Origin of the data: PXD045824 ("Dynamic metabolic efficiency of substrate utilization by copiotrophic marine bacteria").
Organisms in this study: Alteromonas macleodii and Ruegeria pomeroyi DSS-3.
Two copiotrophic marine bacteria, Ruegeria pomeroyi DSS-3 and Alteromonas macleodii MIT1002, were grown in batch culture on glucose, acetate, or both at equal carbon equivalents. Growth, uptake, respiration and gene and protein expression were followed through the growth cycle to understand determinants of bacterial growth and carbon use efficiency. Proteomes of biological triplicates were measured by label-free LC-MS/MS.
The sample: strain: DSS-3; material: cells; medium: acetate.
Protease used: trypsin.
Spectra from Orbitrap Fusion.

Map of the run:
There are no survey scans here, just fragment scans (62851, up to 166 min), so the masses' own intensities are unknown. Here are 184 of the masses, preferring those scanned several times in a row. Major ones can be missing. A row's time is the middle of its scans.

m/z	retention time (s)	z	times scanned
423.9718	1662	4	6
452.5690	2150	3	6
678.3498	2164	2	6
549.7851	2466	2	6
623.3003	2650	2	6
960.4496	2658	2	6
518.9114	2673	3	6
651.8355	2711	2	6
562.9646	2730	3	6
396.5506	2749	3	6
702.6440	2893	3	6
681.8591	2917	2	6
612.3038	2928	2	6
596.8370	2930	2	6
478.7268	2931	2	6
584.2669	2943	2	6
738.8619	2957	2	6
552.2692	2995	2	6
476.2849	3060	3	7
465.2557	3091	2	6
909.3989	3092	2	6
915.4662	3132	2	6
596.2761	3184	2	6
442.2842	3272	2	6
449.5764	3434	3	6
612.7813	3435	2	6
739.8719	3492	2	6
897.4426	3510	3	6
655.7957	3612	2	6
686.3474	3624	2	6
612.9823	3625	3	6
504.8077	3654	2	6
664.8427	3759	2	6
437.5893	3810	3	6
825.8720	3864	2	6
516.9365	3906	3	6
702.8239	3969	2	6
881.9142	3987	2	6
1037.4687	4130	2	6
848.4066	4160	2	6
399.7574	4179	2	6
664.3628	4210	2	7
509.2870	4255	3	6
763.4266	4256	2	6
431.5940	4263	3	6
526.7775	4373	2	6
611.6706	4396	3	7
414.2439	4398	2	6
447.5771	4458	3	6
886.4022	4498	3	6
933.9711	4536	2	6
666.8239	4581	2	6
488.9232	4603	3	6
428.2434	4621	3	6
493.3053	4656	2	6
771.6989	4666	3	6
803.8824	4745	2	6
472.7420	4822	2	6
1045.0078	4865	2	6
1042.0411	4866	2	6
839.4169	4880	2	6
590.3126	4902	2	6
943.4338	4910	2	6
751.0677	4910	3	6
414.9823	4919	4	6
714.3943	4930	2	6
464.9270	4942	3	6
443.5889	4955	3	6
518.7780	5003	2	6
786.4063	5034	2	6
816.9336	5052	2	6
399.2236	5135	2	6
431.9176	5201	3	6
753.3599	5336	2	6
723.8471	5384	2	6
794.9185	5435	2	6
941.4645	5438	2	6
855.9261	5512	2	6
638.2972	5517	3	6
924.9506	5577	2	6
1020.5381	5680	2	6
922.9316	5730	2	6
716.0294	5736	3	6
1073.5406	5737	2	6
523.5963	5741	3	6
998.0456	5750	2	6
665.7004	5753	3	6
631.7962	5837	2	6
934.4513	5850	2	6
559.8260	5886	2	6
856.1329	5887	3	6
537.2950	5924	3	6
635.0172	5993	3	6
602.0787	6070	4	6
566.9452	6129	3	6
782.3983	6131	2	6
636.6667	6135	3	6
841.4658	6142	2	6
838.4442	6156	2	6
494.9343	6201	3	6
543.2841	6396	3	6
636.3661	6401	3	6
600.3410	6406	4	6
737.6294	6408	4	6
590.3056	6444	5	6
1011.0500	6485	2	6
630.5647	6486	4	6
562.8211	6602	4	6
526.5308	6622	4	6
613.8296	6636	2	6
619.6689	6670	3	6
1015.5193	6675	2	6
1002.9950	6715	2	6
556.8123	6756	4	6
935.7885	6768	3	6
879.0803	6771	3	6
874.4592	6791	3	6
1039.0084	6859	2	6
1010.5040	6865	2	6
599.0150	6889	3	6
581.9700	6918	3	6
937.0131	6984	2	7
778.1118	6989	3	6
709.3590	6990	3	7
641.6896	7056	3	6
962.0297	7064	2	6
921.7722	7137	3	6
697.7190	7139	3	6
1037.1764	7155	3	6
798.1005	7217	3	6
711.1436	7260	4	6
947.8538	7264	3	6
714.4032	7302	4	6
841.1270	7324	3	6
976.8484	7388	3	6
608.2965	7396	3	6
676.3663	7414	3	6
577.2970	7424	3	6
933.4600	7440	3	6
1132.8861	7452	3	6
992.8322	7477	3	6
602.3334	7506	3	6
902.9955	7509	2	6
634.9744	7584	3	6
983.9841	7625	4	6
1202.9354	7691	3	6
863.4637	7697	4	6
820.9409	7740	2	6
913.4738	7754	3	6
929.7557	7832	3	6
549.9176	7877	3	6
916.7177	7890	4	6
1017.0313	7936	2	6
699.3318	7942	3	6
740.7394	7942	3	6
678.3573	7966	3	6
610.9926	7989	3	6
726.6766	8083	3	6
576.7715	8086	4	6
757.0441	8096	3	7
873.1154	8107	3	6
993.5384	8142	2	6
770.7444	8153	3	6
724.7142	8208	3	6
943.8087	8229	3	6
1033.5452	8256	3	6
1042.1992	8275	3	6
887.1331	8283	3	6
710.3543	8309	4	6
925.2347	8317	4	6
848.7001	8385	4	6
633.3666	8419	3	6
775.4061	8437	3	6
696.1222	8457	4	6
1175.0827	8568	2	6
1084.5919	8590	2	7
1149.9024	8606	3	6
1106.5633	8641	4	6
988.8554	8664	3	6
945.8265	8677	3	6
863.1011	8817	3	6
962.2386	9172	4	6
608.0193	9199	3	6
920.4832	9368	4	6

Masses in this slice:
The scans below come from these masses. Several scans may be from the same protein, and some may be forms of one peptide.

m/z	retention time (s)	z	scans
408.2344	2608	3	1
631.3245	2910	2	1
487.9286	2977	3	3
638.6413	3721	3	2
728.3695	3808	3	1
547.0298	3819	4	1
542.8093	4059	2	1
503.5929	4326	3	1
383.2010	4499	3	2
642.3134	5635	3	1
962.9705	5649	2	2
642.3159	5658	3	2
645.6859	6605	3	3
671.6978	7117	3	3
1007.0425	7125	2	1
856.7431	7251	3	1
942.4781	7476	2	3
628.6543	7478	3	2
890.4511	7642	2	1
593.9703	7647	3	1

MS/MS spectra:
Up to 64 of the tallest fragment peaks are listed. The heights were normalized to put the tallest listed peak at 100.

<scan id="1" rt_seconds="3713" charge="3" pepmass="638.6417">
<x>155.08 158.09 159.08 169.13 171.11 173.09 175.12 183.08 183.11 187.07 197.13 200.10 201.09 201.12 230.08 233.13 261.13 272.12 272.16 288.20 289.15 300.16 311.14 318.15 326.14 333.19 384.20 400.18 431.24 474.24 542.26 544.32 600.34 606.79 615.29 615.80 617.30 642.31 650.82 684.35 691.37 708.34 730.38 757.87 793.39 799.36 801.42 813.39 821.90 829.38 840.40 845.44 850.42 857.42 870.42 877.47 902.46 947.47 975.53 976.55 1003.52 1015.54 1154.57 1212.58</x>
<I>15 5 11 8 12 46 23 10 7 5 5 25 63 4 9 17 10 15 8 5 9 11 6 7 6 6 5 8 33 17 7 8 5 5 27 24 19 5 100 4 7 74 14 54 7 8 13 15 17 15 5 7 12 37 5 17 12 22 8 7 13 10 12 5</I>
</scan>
Candidate sequences:
* AEAQVDAPFRPDADQAGR [99%]
Peak annotations: [(158.09, "y1-NH3"), (173.09, "a2"), (175.12, "y1"), (183.08, "b2-H2O"), (187.07, "internal-DA"), (200.10, "internal-AQ"), (201.09, "b2"), (272.12, "b3"), (400.18, "b4"), (431.24, "y4"), (606.79, "y11-NH3++"), (617.30, "y6"), (642.31, "y12-NH3++"), (650.82, "y12++"), (708.34, "y13++"), (757.87, "y14++"), (813.39, "y15-NH3++"), (821.90, "y15++"), (829.38, "y8"), (857.42, "y16++"), (1212.58, "y11-NH3")]
Probably co-isolated: SALTTADAGVAAAR, charge 2, m/z 637.84; its peaks: b2 159.08, b3 272.16, y6 544.32, y8 730.38, y9 801.42, y10 902.46, y11 1003.52

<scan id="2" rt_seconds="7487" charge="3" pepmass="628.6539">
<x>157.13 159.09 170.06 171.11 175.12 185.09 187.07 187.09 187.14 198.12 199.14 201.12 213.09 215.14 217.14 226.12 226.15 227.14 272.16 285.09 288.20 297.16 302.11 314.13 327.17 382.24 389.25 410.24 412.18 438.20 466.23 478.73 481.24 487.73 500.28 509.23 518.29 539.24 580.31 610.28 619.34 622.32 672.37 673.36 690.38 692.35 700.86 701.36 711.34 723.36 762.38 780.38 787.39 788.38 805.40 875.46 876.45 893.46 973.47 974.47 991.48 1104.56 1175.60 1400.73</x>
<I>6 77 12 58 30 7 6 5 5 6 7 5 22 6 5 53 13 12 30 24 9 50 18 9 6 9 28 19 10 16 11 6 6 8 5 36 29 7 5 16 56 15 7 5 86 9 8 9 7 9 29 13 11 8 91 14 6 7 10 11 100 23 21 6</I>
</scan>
Candidate sequences:
* GLTPDPQAIWDATETLR [99%]
Peak annotations: [(159.09, "immonium W"), (171.11, "b2"), (175.12, "y1"), (185.09, "internal-PD-CO"), (187.07, "internal-DA"), (187.14, "internal-LT-CO"), (198.12, "internal-PQ-CO"), (213.09, "internal-PD"), (215.14, "internal-LT"), (226.12, "internal-PQ"), (272.16, "b3"), (288.20, "y2"), (297.16, "internal-PQA"), (302.11, "internal-WD"), (314.13, "internal-TPD"), (389.25, "y3"), (410.24, "internal-PQAI"), (412.18, "internal-DPQA"), (438.20, "internal-PDPQ"), (466.23, "b5-H2O"), (487.73, "y8-NH3++"), (500.28, "y4-H2O"), (509.23, "internal-PDPQA"), (518.29, "y4"), (619.34, "y5"), (622.32, "internal-PDPQAI"), (672.37, "y6-H2O"), (673.36, "y6-NH3"), (690.38, "y6"), (692.35, "y12-NH3++"), (700.86, "y12++"), (711.34, "internal-PQAIWD"), (762.38, "b8-H2O"), (780.38, "b8"), (787.39, "y7-H2O"), (788.38, "y7-NH3"), (805.40, "y7"), (875.46, "b9-H2O"), (893.46, "b9"), (973.47, "y8-H2O"), (991.48, "y8"), (1104.56, "y9"), (1175.60, "y10"), (1400.73, "y12")]

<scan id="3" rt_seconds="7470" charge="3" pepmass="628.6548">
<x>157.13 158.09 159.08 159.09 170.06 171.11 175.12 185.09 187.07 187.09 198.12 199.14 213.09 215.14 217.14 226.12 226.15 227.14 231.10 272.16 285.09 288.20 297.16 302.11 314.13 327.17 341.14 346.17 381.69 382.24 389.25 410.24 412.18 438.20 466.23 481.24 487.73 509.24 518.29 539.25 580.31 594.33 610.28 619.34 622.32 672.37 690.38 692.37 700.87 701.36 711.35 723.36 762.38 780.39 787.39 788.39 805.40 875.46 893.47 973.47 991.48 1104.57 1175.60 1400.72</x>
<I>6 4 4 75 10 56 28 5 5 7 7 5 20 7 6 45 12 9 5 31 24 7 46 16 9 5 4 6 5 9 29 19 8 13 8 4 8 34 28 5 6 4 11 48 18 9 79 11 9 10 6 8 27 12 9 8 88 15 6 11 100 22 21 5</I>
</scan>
The same precursor as scan 2 and at about the same time. Shared peaks include scan 2's y5, y6, y7, y8, y9, y10, y12 and y12++.
Candidate sequences:
* GLTPDPQAIWDATETLR [99%]
Peak annotations: [(158.09, "y1-NH3"), (159.08, "internal-DA-CO"), (159.09, "immonium W"), (171.11, "b2"), (175.12, "y1"), (185.09, "internal-PD-CO"), (187.07, "internal-DA"), (198.12, "internal-PQ-CO"), (213.09, "internal-PD"), (215.14, "internal-LT"), (226.12, "internal-PQ"), (231.10, "internal-TE"), (272.16, "b3"), (288.20, "y2"), (297.16, "internal-PQA"), (302.11, "internal-WD"), (314.13, "internal-TPD"), (341.14, "internal-DPQ"), (389.25, "y3"), (410.24, "internal-PQAI"), (412.18, "internal-DPQA"), (438.20, "internal-PDPQ"), (466.23, "b5-H2O"), (487.73, "y8-NH3++"), (509.24, "internal-PDPQA"), (518.29, "y4"), (619.34, "y5"), (622.32, "internal-PDPQAI"), (672.37, "y6-H2O"), (690.38, "y6"), (700.87, "y12++"), (701.36, "y12++ 13C"), (711.35, "internal-PQAIWD"), (762.38, "b8-H2O"), (780.39, "b8"), (787.39, "y7-H2O"), (788.39, "y7-NH3"), (805.40, "y7"), (875.46, "b9-H2O"), (893.47, "b9"), (973.47, "y8-H2O"), (991.48, "y8"), (1104.57, "y9"), (1175.60, "y10"), (1400.72, "y12")]

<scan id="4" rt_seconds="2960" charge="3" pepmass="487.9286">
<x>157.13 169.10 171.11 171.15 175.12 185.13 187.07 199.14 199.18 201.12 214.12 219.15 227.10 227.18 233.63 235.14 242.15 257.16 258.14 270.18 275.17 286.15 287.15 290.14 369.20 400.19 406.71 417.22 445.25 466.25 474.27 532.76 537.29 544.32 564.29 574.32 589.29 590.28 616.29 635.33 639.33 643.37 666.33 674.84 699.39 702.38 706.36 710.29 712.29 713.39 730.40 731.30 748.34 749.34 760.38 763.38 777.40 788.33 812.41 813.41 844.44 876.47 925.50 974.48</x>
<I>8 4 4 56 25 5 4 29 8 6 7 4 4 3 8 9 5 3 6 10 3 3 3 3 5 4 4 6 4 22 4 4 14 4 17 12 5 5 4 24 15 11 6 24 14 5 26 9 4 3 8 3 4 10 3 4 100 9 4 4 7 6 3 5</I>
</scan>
Candidate sequences:
* IAFRPNPEAPGHR [99%]
Peak annotations: [(157.13, "a2"), (175.12, "y1"), (185.13, "b2"), (233.63, "y4++"), (369.20, "y3"), (466.25, "y4"), (537.29, "y5"), (635.33, "b12-H2O++"), (639.33, "y11++"), (666.33, "y6"), (674.84, "y12++"), (699.39, "b6"), (763.38, "y7"), (974.48, "y9")]

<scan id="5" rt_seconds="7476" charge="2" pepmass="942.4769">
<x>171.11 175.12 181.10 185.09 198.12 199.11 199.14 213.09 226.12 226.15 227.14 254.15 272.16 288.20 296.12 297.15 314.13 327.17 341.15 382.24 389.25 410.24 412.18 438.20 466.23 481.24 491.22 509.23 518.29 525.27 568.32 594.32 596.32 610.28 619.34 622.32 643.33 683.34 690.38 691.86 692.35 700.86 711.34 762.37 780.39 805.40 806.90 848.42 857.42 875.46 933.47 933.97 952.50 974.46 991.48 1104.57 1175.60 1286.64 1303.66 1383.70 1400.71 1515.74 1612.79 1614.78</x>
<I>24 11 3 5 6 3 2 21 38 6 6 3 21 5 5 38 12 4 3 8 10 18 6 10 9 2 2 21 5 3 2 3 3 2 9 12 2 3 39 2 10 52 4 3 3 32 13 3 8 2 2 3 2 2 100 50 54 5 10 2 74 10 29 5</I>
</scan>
Same neutral mass as scan 2, in a different charge state and at about the same time. The peaks in common include scan 2's y5, y6, y7, y8, y9, y10, y12 and y12++.
Candidate sequences:
* GLTPDPQAIWDATETLR [99%]
Peak annotations: [(171.11, "b2"), (175.12, "y1"), (181.10, "internal-TP-H2O"), (185.09, "internal-PD-CO"), (198.12, "internal-PQ-CO"), (199.11, "internal-TP"), (213.09, "internal-PD"), (226.12, "internal-PQ"), (254.15, "b3-H2O"), (272.16, "b3"), (288.20, "y2"), (296.12, "internal-TPD-H2O"), (297.15, "internal-PQA"), (314.13, "internal-TPD"), (341.15, "internal-DPQ"), (389.25, "y3"), (410.24, "internal-PQAI"), (412.18, "internal-DPQA"), (438.20, "internal-PDPQ"), (466.23, "b5-H2O"), (509.23, "internal-PDPQA"), (518.29, "y4"), (596.32, "internal-PQAIW"), (619.34, "y5"), (622.32, "internal-PDPQAI"), (643.33, "y11-H2O++"), (690.38, "y6"), (691.86, "y12-H2O++"), (692.35, "y12-NH3++"), (700.86, "y12++"), (711.34, "internal-PQAIWD"), (762.37, "b8-H2O"), (780.39, "b8"), (805.40, "y7"), (806.90, "y14++"), (848.42, "y15-H2O++"), (857.42, "y15++"), (875.46, "b9-H2O"), (933.47, "prec-H2O++"), (933.97, "prec-NH3++"), (974.46, "y8-NH3"), (991.48, "y8"), (1104.57, "y9"), (1175.60, "y10"), (1286.64, "y11-NH3"), (1303.66, "y11"), (1383.70, "y12-NH3"), (1400.71, "y12"), (1515.74, "y13"), (1612.79, "y14")]

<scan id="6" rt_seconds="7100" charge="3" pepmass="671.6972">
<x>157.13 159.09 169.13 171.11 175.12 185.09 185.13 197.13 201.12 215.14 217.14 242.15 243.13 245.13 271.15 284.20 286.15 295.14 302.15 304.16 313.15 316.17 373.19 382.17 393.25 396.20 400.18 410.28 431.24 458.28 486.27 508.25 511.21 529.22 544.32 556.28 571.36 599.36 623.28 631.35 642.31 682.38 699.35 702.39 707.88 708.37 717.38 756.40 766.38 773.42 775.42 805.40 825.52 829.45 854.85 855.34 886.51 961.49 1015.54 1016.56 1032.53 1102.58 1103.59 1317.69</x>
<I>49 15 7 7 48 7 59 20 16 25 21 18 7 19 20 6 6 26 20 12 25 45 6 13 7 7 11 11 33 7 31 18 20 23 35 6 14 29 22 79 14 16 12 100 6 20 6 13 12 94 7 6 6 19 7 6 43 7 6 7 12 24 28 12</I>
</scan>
Candidate sequences:
* ALMLGLPSQSELAASLQQR [99%]
Peak annotations: [(157.13, "a2"), (171.11, "internal-LG"), (175.12, "y1"), (185.09, "internal-PS"), (185.13, "b2"), (201.12, "internal-SL"), (215.14, "internal-EL-CO"), (217.14, "internal-LM-CO"), (242.15, "internal-LQ"), (243.13, "internal-EL"), (245.13, "internal-LM"), (284.20, "internal-LGL"), (286.15, "y2-NH3"), (295.14, "internal-PSQ-H2O"), (302.15, "internal-MLG"), (313.15, "internal-PSQ"), (316.17, "b3"), (400.18, "internal-PSQS"), (431.24, "y3"), (458.28, "a5"), (486.27, "b5"), (544.32, "y4"), (571.36, "a6"), (599.36, "b6"), (631.35, "y5"), (642.31, "internal-PSQSEL"), (699.35, "y13-NH3++"), (702.39, "y6"), (756.40, "y7-NH3"), (773.42, "y7"), (886.51, "y8"), (1015.54, "y9"), (1016.56, "y9 13C"), (1102.58, "y10"), (1103.59, "y10 13C")]

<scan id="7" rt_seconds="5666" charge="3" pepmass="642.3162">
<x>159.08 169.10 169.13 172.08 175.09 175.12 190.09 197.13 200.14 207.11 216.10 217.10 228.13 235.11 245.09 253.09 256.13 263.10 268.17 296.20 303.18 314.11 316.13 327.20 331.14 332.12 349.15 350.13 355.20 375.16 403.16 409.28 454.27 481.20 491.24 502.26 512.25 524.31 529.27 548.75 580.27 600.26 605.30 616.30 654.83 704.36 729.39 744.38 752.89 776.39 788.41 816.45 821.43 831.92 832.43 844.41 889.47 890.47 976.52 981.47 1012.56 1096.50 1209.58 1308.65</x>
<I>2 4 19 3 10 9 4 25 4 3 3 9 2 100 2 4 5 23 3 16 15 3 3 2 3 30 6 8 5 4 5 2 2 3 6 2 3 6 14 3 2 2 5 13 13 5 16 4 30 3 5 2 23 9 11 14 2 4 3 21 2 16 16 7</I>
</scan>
Candidate sequences:
* DFSAPVVLDHDLSPEQR [99%]
Peak annotations: [(159.08, "internal-SA"), (169.10, "internal-AP"), (169.13, "internal-PV-CO"), (175.12, "y1"), (197.13, "internal-PV"), (235.11, "a2"), (245.09, "b2-H2O"), (253.09, "internal-DH"), (256.13, "internal-SAP"), (263.10, "b2"), (268.17, "internal-APV"), (296.20, "internal-PVV"), (303.18, "y2"), (332.12, "b3-H2O"), (350.13, "b3"), (355.20, "internal-SAPV"), (403.16, "b4-H2O"), (409.28, "internal-PVVL"), (481.20, "internal-LDHD"), (491.24, "y8++"), (512.25, "y4-NH3"), (524.31, "internal-PVVLD"), (529.27, "y4"), (548.75, "y9++"), (605.30, "y10++"), (616.30, "y5"), (654.83, "y11++"), (704.36, "y12++"), (729.39, "y6"), (752.89, "y13++"), (788.41, "y14++"), (831.92, "y15++"), (832.43, "y15++ 13C"), (844.41, "y7"), (981.47, "y8"), (1096.50, "y9"), (1209.58, "y10"), (1308.65, "y11")]

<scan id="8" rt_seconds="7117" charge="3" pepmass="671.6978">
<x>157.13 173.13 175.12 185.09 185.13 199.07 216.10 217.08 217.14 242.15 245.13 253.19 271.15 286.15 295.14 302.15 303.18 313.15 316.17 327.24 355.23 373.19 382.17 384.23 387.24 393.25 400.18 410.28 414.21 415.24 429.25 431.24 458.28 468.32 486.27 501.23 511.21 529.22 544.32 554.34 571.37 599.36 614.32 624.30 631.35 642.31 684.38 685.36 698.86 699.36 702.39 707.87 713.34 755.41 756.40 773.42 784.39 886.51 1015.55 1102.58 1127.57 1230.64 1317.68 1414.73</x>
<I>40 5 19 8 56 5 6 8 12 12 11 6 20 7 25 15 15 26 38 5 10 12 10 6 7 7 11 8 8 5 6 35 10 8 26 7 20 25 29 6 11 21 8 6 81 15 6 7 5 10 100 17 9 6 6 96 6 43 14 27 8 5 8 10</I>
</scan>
Same precursor as scan 6 and at about the same time. Recurring here: that scan's y3, y4, y5, y6, y7, y8, y9 and y10.
Candidate sequences:
* ALMLGLPSQSELAASLQQR [99%]
Peak annotations: [(157.13, "a2"), (175.12, "y1"), (185.09, "internal-PS"), (185.13, "b2"), (199.07, "internal-SE-H2O"), (216.10, "internal-SQ"), (217.08, "internal-SE"), (217.14, "internal-LM-CO"), (242.15, "internal-LQ"), (245.13, "internal-LM"), (286.15, "y2-NH3"), (295.14, "internal-PSQ-H2O"), (302.15, "internal-MLG"), (303.18, "y2"), (313.15, "internal-PSQ"), (316.17, "b3"), (400.18, "internal-PSQS"), (414.21, "y3-NH3"), (415.24, "internal-LMLG"), (429.25, "b4"), (431.24, "y3"), (458.28, "a5"), (486.27, "b5"), (529.22, "internal-PSQSE"), (544.32, "y4"), (571.37, "a6"), (599.36, "b6"), (614.32, "y5-NH3"), (631.35, "y5"), (642.31, "internal-PSQSEL"), (684.38, "y6-H2O"), (685.36, "y6-NH3"), (698.86, "y13-H2O++"), (699.36, "y13-NH3++"), (702.39, "y6"), (707.87, "y13++"), (755.41, "y7-H2O"), (756.40, "y7-NH3"), (773.42, "y7"), (886.51, "y8"), (1015.55, "y9"), (1102.58, "y10"), (1127.57, "b11"), (1230.64, "y11"), (1317.68, "y12"), (1414.73, "y13")]

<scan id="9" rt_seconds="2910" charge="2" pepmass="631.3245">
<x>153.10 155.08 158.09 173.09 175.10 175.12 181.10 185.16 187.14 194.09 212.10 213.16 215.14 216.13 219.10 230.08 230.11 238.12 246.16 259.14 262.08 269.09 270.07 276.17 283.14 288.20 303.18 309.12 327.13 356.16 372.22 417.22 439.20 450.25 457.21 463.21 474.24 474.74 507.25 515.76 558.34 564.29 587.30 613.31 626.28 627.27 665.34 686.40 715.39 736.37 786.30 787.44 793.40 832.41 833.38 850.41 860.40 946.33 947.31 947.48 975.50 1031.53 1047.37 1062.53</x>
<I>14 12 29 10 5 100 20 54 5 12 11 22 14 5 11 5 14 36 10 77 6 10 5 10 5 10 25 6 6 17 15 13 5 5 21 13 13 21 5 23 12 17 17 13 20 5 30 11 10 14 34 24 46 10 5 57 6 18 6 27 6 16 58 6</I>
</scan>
Candidate sequences: none found

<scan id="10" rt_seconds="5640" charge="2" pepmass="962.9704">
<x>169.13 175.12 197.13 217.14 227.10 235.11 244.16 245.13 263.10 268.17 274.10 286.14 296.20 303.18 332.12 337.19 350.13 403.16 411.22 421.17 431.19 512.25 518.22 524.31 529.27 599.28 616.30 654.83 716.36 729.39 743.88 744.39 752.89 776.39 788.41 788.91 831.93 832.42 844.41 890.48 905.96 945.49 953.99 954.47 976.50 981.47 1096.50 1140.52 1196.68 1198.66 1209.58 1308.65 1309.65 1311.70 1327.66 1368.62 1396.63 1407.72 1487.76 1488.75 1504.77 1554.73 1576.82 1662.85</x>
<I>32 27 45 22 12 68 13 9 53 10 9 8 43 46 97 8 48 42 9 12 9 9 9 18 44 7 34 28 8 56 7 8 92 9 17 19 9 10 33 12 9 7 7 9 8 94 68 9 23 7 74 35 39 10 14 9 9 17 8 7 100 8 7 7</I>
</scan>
Same neutral mass as scan 7, in a different charge state and at about the same time. The peaks in common include scan 7's y8, y9, y10, y11, y11++, y13++, y14++ and y15++.
Candidate sequences:
* DFSAPVVLDHDLSPEQR [99%]
Peak annotations: [(169.13, "internal-PV-CO"), (175.12, "y1"), (197.13, "internal-PV"), (227.10, "internal-PE"), (235.11, "a2"), (263.10, "b2"), (268.17, "internal-APV"), (296.20, "internal-PVV"), (303.18, "y2"), (332.12, "b3-H2O"), (350.13, "b3"), (403.16, "b4-H2O"), (421.17, "b4"), (512.25, "y4-NH3"), (518.22, "b5"), (524.31, "internal-PVVLD"), (529.27, "y4"), (599.28, "b6-H2O"), (616.30, "y5"), (654.83, "y11++"), (716.36, "b7"), (729.39, "y6"), (743.88, "y13-H2O++"), (744.39, "y13-H2O++ 13C"), (752.89, "y13++"), (788.41, "y14++"), (788.91, "y14++ 13C"), (831.93, "y15++"), (832.42, "y15++ 13C"), (844.41, "y7"), (981.47, "y8"), (1096.50, "y9"), (1209.58, "y10"), (1308.65, "y11"), (1309.65, "b12"), (1407.72, "y12"), (1504.77, "y13"), (1662.85, "y15")]

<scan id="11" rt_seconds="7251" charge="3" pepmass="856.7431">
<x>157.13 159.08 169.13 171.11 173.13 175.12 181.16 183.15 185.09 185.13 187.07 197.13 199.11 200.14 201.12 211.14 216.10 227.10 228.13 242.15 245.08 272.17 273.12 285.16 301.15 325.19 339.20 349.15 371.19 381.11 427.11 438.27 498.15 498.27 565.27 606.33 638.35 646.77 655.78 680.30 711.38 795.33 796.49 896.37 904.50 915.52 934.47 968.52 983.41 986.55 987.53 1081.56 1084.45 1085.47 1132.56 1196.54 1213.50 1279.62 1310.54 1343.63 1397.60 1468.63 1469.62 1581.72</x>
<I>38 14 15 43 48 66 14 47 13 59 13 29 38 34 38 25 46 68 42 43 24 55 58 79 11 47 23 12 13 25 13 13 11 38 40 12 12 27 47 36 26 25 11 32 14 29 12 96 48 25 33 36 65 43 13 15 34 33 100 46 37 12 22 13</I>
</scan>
Candidate sequences:
* GLNIFNSAAVLASPETSTDDNFER [99%]
Peak annotations: [(171.11, "b2"), (175.12, "y1"), (242.15, "internal-AAV"), (273.12, "internal-NSA"), (285.16, "b3"), (349.15, "internal-FNS"), (565.27, "y4"), (646.77, "y11-H2O++"), (655.78, "y11++"), (680.30, "y5"), (795.33, "y6"), (896.37, "y7"), (983.41, "y8"), (987.53, "b10"), (1084.45, "y9"), (1213.50, "y10"), (1310.54, "y11"), (1397.60, "y12"), (1468.63, "y13"), (1581.72, "y14")]
Probably co-isolated: ASGSMLEPIQVEAYGQMTPINQIGTVNVPEPR, charge 4, m/z 857.43; its peaks: b2 159.08, b3 216.10, y2 272.17, y4 498.27, y6 711.38, y9 968.52

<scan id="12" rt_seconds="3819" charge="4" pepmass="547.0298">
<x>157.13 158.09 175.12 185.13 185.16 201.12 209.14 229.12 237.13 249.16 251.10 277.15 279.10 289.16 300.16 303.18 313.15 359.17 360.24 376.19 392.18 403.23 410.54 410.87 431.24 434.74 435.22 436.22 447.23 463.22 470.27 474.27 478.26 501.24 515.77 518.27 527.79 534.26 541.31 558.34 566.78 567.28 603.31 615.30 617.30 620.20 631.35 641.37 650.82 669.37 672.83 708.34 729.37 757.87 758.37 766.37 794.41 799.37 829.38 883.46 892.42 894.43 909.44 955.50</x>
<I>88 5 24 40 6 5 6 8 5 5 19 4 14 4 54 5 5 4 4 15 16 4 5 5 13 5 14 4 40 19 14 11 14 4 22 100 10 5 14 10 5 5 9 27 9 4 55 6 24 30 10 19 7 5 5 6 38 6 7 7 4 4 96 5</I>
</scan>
Candidate sequences:
* LRAEAQVDAPFRPDADQAGR selected as M+2 [99%]
Peak annotations: [(158.09, "y1-NH3"), (175.12, "y1"), (303.18, "y3"), (410.54, "y11+++"), (410.87, "y11+++ 13C"), (431.24, "y4"), (470.27, "b4"), (541.31, "b5"), (566.78, "y10++"), (567.28, "y10++ 13C"), (615.30, "y11++"), (617.30, "y6"), (641.37, "a6"), (650.82, "y12++"), (669.37, "b6"), (708.34, "y13++"), (757.87, "y14++"), (758.37, "y14++ 13C"), (829.38, "y8"), (883.46, "b8")]

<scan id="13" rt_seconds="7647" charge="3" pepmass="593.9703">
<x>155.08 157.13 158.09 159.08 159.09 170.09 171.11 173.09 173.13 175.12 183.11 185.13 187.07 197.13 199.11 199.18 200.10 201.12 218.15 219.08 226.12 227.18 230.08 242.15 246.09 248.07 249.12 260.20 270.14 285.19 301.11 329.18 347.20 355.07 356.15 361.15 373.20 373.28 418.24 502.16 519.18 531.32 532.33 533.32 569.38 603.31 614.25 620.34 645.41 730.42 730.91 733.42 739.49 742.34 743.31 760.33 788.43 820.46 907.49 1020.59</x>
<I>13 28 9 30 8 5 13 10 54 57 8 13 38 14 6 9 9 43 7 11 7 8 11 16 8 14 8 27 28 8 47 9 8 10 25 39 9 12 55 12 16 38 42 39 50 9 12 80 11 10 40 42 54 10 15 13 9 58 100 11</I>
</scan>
Candidate sequences:
* ADNMSLQLSSLSC[Carbamidomethyl]LLK [99%]
Peak annotations: [(159.08, "a2"), (187.07, "b2"), (260.20, "y2"), (301.11, "b3"), (329.18, "internal-SLQ"), (361.15, "internal-LSC[Carbamidomethyl]"), (373.28, "y3"), (502.16, "b5-NH3"), (519.18, "b5"), (603.31, "y5-NH3"), (614.25, "b6-H2O"), (620.34, "y5"), (733.42, "y6"), (743.31, "b7-NH3"), (760.33, "b7"), (820.46, "y7"), (907.49, "y8"), (1020.59, "y9")]

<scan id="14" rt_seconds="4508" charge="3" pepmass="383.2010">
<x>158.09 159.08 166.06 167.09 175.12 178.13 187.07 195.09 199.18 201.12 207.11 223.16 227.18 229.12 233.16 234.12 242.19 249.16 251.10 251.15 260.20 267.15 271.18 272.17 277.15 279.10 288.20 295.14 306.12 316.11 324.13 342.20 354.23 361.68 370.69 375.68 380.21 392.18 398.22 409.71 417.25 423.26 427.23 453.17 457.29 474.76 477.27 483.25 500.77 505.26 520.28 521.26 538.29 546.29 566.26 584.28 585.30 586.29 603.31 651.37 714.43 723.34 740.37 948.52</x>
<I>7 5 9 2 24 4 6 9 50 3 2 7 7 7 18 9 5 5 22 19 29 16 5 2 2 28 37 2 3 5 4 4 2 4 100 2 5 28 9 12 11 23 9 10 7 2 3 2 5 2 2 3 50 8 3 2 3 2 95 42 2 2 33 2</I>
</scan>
Candidate sequences:
* FFLHGEELR [99%]
Peak annotations: [(158.09, "y1-NH3"), (159.08, "internal-GE-CO"), (167.09, "internal-HG-CO"), (175.12, "y1"), (187.07, "internal-GE"), (195.09, "internal-HG"), (223.16, "internal-LH-CO"), (251.15, "internal-LH"), (267.15, "a2"), (271.18, "y2-NH3"), (288.20, "y2"), (295.14, "b2"), (306.12, "internal-HGE-H2O"), (316.11, "internal-GEE"), (324.13, "internal-HGE"), (361.68, "y6-H2O++"), (370.69, "y6++"), (398.22, "internal-FLH"), (417.25, "y3"), (427.23, "y7++"), (453.17, "internal-HGEE"), (500.77, "y8++"), (546.29, "y4"), (585.30, "y5-H2O"), (586.29, "y5-NH3"), (603.31, "y5"), (723.34, "y6-NH3"), (740.37, "y6")]

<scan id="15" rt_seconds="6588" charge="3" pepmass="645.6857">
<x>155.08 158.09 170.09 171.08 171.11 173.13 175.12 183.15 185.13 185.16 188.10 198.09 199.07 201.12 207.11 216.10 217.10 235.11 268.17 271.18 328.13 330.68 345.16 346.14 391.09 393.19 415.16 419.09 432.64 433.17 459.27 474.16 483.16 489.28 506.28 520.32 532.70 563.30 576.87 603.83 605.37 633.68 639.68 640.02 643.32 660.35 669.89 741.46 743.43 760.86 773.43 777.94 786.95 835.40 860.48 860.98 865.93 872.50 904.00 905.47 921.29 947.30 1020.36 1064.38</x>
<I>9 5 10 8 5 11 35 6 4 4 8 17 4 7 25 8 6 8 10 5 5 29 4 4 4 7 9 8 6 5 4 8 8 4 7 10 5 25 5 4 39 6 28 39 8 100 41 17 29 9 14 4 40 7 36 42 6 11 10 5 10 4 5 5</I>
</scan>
Candidate sequences:
* QSFSFEGLAARPVASVLR [99%]
Peak annotations: [(158.09, "y1-NH3"), (171.11, "internal-GL"), (175.12, "y1"), (185.13, "internal-LA"), (188.10, "a2"), (198.09, "b2-H2O"), (199.07, "b2-NH3"), (207.11, "internal-SF-CO"), (216.10, "b2"), (217.10, "internal-SF-H2O"), (235.11, "internal-SF"), (268.17, "internal-PVA"), (271.18, "y2-NH3"), (345.16, "b3-H2O"), (346.14, "b3-NH3"), (433.17, "b4-NH3"), (520.32, "y10++"), (576.87, "y11++"), (605.37, "y12++"), (639.68, "prec-H2O+++"), (640.02, "prec-NH3+++"), (669.89, "y13++"), (741.46, "y7"), (743.43, "y14++"), (777.94, "y15-H2O++"), (786.95, "y15++"), (860.48, "y16++"), (860.98, "y16++ 13C"), (904.00, "y17++")]

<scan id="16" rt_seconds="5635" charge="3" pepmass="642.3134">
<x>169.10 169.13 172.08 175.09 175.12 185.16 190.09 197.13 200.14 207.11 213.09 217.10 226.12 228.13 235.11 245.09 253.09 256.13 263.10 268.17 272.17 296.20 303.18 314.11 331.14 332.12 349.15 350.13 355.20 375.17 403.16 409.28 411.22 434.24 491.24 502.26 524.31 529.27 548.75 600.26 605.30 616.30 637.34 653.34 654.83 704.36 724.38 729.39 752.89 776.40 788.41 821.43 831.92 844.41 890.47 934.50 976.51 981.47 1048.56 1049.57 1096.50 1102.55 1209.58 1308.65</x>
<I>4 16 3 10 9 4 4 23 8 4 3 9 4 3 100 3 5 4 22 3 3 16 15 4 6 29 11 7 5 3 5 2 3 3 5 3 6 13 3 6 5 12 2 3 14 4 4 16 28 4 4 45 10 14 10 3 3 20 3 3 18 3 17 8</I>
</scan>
Same neutral mass as scan 10, in a different charge state and at about the same time. Recurring here: scan 10's y8, y9, y10, y11, y11++, y13++, y14++ and y15++.
Candidate sequences:
* DFSAPVVLDHDLSPEQR [90%]
Peak annotations: [(169.10, "internal-AP"), (169.13, "internal-PV-CO"), (175.12, "y1"), (197.13, "internal-PV"), (235.11, "a2"), (245.09, "b2-H2O"), (253.09, "internal-DH"), (256.13, "internal-SAP"), (263.10, "b2"), (268.17, "internal-APV"), (296.20, "internal-PVV"), (303.18, "y2"), (332.12, "b3-H2O"), (350.13, "b3"), (355.20, "internal-SAPV"), (409.28, "internal-PVVL"), (491.24, "y8++"), (524.31, "internal-PVVLD"), (529.27, "y4"), (548.75, "y9++"), (605.30, "y10++"), (616.30, "y5"), (654.83, "y11++"), (704.36, "y12++"), (729.39, "y6"), (752.89, "y13++"), (788.41, "y14++"), (831.92, "y15++"), (844.41, "y7"), (981.47, "y8"), (1096.50, "y9"), (1209.58, "y10"), (1308.65, "y11")]

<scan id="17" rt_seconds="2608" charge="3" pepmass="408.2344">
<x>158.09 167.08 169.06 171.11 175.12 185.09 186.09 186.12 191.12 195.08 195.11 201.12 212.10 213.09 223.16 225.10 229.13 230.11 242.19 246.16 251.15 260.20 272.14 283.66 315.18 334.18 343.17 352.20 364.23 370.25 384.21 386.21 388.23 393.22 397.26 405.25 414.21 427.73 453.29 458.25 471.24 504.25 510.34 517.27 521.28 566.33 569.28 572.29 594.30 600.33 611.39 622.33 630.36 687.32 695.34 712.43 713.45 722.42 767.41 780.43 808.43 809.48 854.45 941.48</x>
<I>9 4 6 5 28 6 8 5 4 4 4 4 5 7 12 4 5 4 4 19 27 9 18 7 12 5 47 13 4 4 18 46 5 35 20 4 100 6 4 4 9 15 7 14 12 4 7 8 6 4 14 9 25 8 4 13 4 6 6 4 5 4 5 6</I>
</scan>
Candidate sequences:
* RDAAPTTIHLK [99%]
Peak annotations: [(260.20, "y2"), (272.14, "b2"), (315.18, "a3"), (343.17, "b3"), (352.20, "internal-TIH"), (364.23, "internal-IHL"), (386.21, "a4"), (397.26, "y3"), (405.25, "y7++"), (414.21, "b4"), (510.34, "y4"), (594.30, "b6-H2O"), (611.39, "y5"), (695.34, "b7-H2O"), (712.43, "y6"), (808.43, "b8-H2O"), (809.48, "y7")]
Probably co-isolated: KIQTETQFAR, charge 3, m/z 407.89; its peaks: y1 175.12, b2 242.19, y2 246.16, b3 370.25, y3 393.22, y4 521.28, b5 600.33, y5 622.33

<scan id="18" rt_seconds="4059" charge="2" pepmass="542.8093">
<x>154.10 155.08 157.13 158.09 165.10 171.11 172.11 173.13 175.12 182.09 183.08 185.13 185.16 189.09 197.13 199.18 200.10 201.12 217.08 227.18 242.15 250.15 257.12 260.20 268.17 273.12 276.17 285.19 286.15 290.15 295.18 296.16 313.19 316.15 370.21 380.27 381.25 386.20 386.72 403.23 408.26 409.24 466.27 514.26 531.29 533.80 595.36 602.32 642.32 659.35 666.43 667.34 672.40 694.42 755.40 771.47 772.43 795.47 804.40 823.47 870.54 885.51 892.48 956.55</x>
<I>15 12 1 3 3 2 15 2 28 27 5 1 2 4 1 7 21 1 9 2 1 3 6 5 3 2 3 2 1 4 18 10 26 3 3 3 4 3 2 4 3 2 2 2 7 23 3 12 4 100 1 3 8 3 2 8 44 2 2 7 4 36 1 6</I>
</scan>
Candidate sequences:
* QALIGAQLDR [99%]
Peak annotations: [(157.13, "internal-AL-CO"), (158.09, "y1-NH3"), (171.11, "internal-IG"), (172.11, "a2"), (175.12, "y1"), (182.09, "b2-H2O"), (183.08, "b2-NH3"), (185.13, "internal-AL"), (199.18, "internal-LI-CO"), (200.10, "b2"), (227.18, "internal-LI"), (242.15, "internal-QL"), (257.12, "internal-GAQ"), (273.12, "y2-NH3"), (285.19, "a3"), (290.15, "y2"), (295.18, "b3-H2O"), (296.16, "b3-NH3"), (313.19, "b3"), (370.21, "internal-IGAQ"), (386.20, "y3-NH3"), (386.72, "y7++"), (403.23, "y3"), (408.26, "b4-H2O"), (409.24, "b4-NH3"), (466.27, "b5-NH3"), (514.26, "y4-NH3"), (531.29, "y4"), (533.80, "prec-H2O++"), (602.32, "y5"), (642.32, "y6-NH3"), (659.35, "y6"), (755.40, "y7-NH3"), (772.43, "y7"), (795.47, "b8"), (885.51, "y8"), (892.48, "b9-H2O"), (956.55, "y9")]

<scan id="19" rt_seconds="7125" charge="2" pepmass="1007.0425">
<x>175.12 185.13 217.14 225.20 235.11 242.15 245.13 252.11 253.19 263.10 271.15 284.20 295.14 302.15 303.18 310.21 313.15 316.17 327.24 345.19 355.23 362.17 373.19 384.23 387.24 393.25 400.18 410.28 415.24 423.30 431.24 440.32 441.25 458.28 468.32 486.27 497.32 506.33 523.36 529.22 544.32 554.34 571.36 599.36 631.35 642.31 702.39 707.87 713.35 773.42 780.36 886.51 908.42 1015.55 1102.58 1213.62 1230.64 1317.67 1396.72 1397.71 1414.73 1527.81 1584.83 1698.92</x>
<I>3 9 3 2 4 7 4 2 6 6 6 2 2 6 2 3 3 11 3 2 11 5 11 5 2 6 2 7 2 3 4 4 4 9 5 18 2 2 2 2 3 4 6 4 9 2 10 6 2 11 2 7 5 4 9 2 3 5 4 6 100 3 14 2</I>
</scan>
Same neutral mass as scan 6, in a different charge state and at about the same time. Recurring here: that scan's y3, y4, y5, y6, y7, y8, y9 and y10.
Candidate sequences:
* ALMLGLPSQSELAASLQQR [99%]
Peak annotations: [(175.12, "y1"), (185.13, "b2"), (217.14, "internal-LM-CO"), (242.15, "internal-LQ"), (245.13, "internal-LM"), (284.20, "internal-LGL"), (295.14, "internal-PSQ-H2O"), (302.15, "internal-MLG"), (303.18, "y2"), (313.15, "internal-PSQ"), (316.17, "b3"), (400.18, "internal-PSQS"), (415.24, "internal-LMLG"), (431.24, "y3"), (458.28, "a5"), (486.27, "b5"), (529.22, "internal-PSQSE"), (544.32, "y4"), (571.36, "a6"), (599.36, "b6"), (631.35, "y5"), (642.31, "internal-PSQSEL"), (702.39, "y6"), (707.87, "y13++"), (773.42, "y7"), (886.51, "y8"), (1015.55, "y9"), (1102.58, "y10"), (1213.62, "y11-NH3"), (1230.64, "y11"), (1317.67, "y12"), (1396.72, "y13-H2O"), (1397.71, "y13-NH3"), (1414.73, "y13"), (1527.81, "y14"), (1584.83, "y15")]

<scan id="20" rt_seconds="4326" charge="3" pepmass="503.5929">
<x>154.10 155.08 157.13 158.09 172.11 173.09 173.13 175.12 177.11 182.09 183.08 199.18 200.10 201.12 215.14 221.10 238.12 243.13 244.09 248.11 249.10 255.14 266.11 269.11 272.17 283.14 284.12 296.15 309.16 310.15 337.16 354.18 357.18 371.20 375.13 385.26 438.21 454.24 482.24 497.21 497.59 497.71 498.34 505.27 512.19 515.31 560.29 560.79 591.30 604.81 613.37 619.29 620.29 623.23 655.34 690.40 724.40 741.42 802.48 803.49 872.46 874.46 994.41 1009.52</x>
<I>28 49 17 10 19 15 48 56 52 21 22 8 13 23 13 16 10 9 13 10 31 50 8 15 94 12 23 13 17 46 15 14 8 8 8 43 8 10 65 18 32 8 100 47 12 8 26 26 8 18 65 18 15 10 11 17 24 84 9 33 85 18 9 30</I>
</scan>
Candidate sequences:
* QATAQHMQDLLPR [99%]
Peak annotations: [(155.08, "internal-AT-H2O"), (158.09, "y1-NH3"), (172.11, "a2"), (173.09, "internal-AT"), (175.12, "y1"), (182.09, "b2-H2O"), (183.08, "b2-NH3"), (200.10, "b2"), (244.09, "internal-QD"), (255.14, "y2-NH3"), (269.11, "internal-HM"), (272.17, "y2"), (283.14, "b3-H2O"), (284.12, "b3-NH3"), (310.15, "b6-H2O++"), (354.18, "b4-H2O"), (357.18, "internal-QDL"), (375.13, "internal-MQD"), (385.26, "y3"), (438.21, "internal-TAQH"), (482.24, "b5-H2O"), (497.21, "b9-H2O++"), (497.59, "prec-H2O+++"), (497.71, "b9-NH3++"), (498.34, "y4"), (505.27, "y8++"), (512.19, "internal-HMQD"), (560.29, "y9-H2O++"), (560.79, "y9-NH3++"), (604.81, "y10++"), (613.37, "y5"), (655.34, "y11++"), (724.40, "y6-NH3"), (741.42, "y6"), (872.46, "y7"), (994.41, "b9-NH3"), (1009.52, "y8")]

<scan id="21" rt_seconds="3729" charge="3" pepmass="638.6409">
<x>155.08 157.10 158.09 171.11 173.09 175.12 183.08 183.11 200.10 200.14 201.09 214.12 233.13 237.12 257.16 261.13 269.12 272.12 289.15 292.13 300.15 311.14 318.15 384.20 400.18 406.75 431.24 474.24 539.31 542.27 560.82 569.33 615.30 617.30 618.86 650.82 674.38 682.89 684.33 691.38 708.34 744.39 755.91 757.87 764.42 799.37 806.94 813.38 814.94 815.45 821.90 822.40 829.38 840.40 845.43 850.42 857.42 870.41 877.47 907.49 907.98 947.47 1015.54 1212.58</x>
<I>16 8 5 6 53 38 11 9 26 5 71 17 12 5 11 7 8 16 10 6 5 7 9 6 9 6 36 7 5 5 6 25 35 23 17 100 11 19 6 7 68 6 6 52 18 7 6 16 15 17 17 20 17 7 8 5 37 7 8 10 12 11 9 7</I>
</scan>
Same precursor as scan 1 and at about the same time. Recurring here: scan 1's y4, y6, y8, y12++, y13++, y14++, y15++ and y16++.
Candidate sequences:
* AEAQVDAPFRPDADQAGR [99%]
Peak annotations: [(158.09, "y1-NH3"), (173.09, "a2"), (175.12, "y1"), (183.08, "b2-H2O"), (200.10, "internal-AQ"), (201.09, "b2"), (272.12, "b3"), (400.18, "b4"), (431.24, "y4"), (615.30, "y11++"), (617.30, "y6"), (650.82, "y12++"), (708.34, "y13++"), (757.87, "y14++"), (813.38, "y15-NH3++"), (821.90, "y15++"), (822.40, "y15++ 13C"), (829.38, "y8"), (857.42, "y16++"), (1212.58, "y11-NH3")]

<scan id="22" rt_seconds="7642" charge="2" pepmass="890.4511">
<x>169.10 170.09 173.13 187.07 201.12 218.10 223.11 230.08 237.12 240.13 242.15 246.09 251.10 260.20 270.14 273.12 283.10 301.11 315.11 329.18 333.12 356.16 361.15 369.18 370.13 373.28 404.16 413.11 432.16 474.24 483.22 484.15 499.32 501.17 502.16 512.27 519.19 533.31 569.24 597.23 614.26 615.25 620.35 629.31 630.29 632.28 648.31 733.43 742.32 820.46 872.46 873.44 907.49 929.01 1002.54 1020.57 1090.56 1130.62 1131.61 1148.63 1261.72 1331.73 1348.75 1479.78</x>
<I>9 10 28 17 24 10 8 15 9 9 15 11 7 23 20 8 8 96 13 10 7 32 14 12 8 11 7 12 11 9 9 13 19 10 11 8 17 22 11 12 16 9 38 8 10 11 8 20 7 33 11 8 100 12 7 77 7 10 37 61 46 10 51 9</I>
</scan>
The same neutral mass as scan 13, at another charge and at about the same time. Shared peaks include scan 13's b5, y2, y3, y5, y6, y7, y8 and y9.
Candidate sequences:
* ADNMSLQLSSLSC[Carbamidomethyl]LLK [99%]
Peak annotations: [(173.13, "internal-SL-CO"), (187.07, "b2"), (201.12, "internal-SL"), (218.10, "internal-NM-CO"), (230.08, "internal-DN"), (242.15, "internal-LQ"), (246.09, "internal-NM"), (260.20, "y2"), (273.12, "a3"), (283.10, "b3-H2O"), (301.11, "b3"), (315.11, "internal-NMS-H2O"), (329.18, "internal-SLQ"), (333.12, "internal-NMS"), (361.15, "internal-LSC[Carbamidomethyl]"), (373.28, "y3"), (404.16, "a4"), (432.16, "b4"), (474.24, "internal-LSC[Carbamidomethyl]L"), (501.17, "b5-H2O"), (502.16, "b5-NH3"), (519.19, "b5"), (533.31, "y4"), (614.26, "b6-H2O"), (615.25, "b6-NH3"), (620.35, "y5"), (632.28, "b6"), (733.43, "y6"), (742.32, "b7-H2O"), (820.46, "y7"), (907.49, "y8"), (1020.57, "y9"), (1130.62, "y10-H2O"), (1131.61, "y10-NH3"), (1148.63, "y10"), (1261.72, "y11"), (1331.73, "y12-NH3"), (1348.75, "y12"), (1479.78, "y13")]

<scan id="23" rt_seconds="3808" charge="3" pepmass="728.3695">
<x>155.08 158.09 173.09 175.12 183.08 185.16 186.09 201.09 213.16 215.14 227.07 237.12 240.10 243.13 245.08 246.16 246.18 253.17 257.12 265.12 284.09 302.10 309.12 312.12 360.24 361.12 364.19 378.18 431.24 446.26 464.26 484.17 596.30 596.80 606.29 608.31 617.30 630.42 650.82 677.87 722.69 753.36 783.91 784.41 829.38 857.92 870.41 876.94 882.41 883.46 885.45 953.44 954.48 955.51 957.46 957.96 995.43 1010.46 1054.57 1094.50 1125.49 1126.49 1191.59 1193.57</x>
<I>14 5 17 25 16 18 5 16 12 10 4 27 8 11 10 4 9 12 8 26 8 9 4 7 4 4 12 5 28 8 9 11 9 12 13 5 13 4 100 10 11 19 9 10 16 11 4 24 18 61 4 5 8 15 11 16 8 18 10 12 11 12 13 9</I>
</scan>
Relative to scan 1, the neutral mass is about 269.18 Da heavier. Shared peaks include that scan's y1, y4, y6, y8 and y12++.
Candidate sequences:
* LRAEAQVDAPFRPDADQAGR [90%]
Peak annotations: [(158.09, "y1-NH3"), (173.09, "internal-AE-CO"), (175.12, "y1"), (183.08, "internal-AE-H2O"), (201.09, "internal-AE"), (253.17, "b2-NH3"), (257.12, "internal-QAG"), (265.12, "y5-NH3++"), (302.10, "internal-DAD"), (431.24, "y4"), (606.29, "y11-H2O++"), (617.30, "y6"), (650.82, "y12++"), (677.87, "b12++"), (722.69, "prec-NH3+++"), (783.91, "b14++"), (784.41, "b14++ 13C"), (829.38, "y8"), (876.94, "b16++"), (883.46, "b8"), (957.46, "y18++"), (957.96, "y18++ 13C")]
Probably co-isolated: TYVVTENC[Carbamidomethyl]IAC[Carbamidomethyl]K, charge 2, m/z 729.34; its peaks: b3 364.19, y3 378.18, y8 995.43, y9 1094.50

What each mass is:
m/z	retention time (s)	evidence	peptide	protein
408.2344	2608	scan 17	RDAAPTTIHLK	pepN
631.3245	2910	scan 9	unlabelled	-
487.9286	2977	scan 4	IAFRPNPEAPGHR	pepN
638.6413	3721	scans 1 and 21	AEAQVDAPFRPDADQAGR	pepN
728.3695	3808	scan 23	LRAEAQVDAPFRPDADQAGR	pepN
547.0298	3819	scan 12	LRAEAQVDAPFRPDADQAGR selected as M+2	pepN
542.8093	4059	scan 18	QALIGAQLDR	pepN
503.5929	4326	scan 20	QATAQHMQDLLPR	pepN
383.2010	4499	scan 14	FFLHGEELR	pepN
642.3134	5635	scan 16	DFSAPVVLDHDLSPEQR	pepN
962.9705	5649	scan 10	DFSAPVVLDHDLSPEQR	pepN
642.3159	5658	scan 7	DFSAPVVLDHDLSPEQR	pepN
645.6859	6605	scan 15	QSFSFEGLAARPVASVLR	pepN
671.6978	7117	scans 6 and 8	ALMLGLPSQSELAASLQQR	pepN
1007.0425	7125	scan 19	ALMLGLPSQSELAASLQQR	pepN
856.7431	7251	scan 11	GLNIFNSAAVLASPETSTDDNFER	pepN
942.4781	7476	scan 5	GLTPDPQAIWDATETLR	pepN
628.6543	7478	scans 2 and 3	GLTPDPQAIWDATETLR	pepN
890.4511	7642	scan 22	ADNMSLQLSSLSC[Carbamidomethyl]LLK	pepN
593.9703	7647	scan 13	ADNMSLQLSSLSC[Carbamidomethyl]LLK	pepN

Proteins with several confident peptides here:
- Scans 1, 2, 3, 4, 5, 6, 7, 8, 10, 11, 12, 13, 14, 15, 16, 17, 18, 19, 20, 21, 22 and 23: 13 peptides of Aminopeptidase N (pepN, Q5LPK7). These scans cover residues 2-12, 41-62, 260-283, 501-535, 593-661, 688-703 and 820-829 of its 850 residues.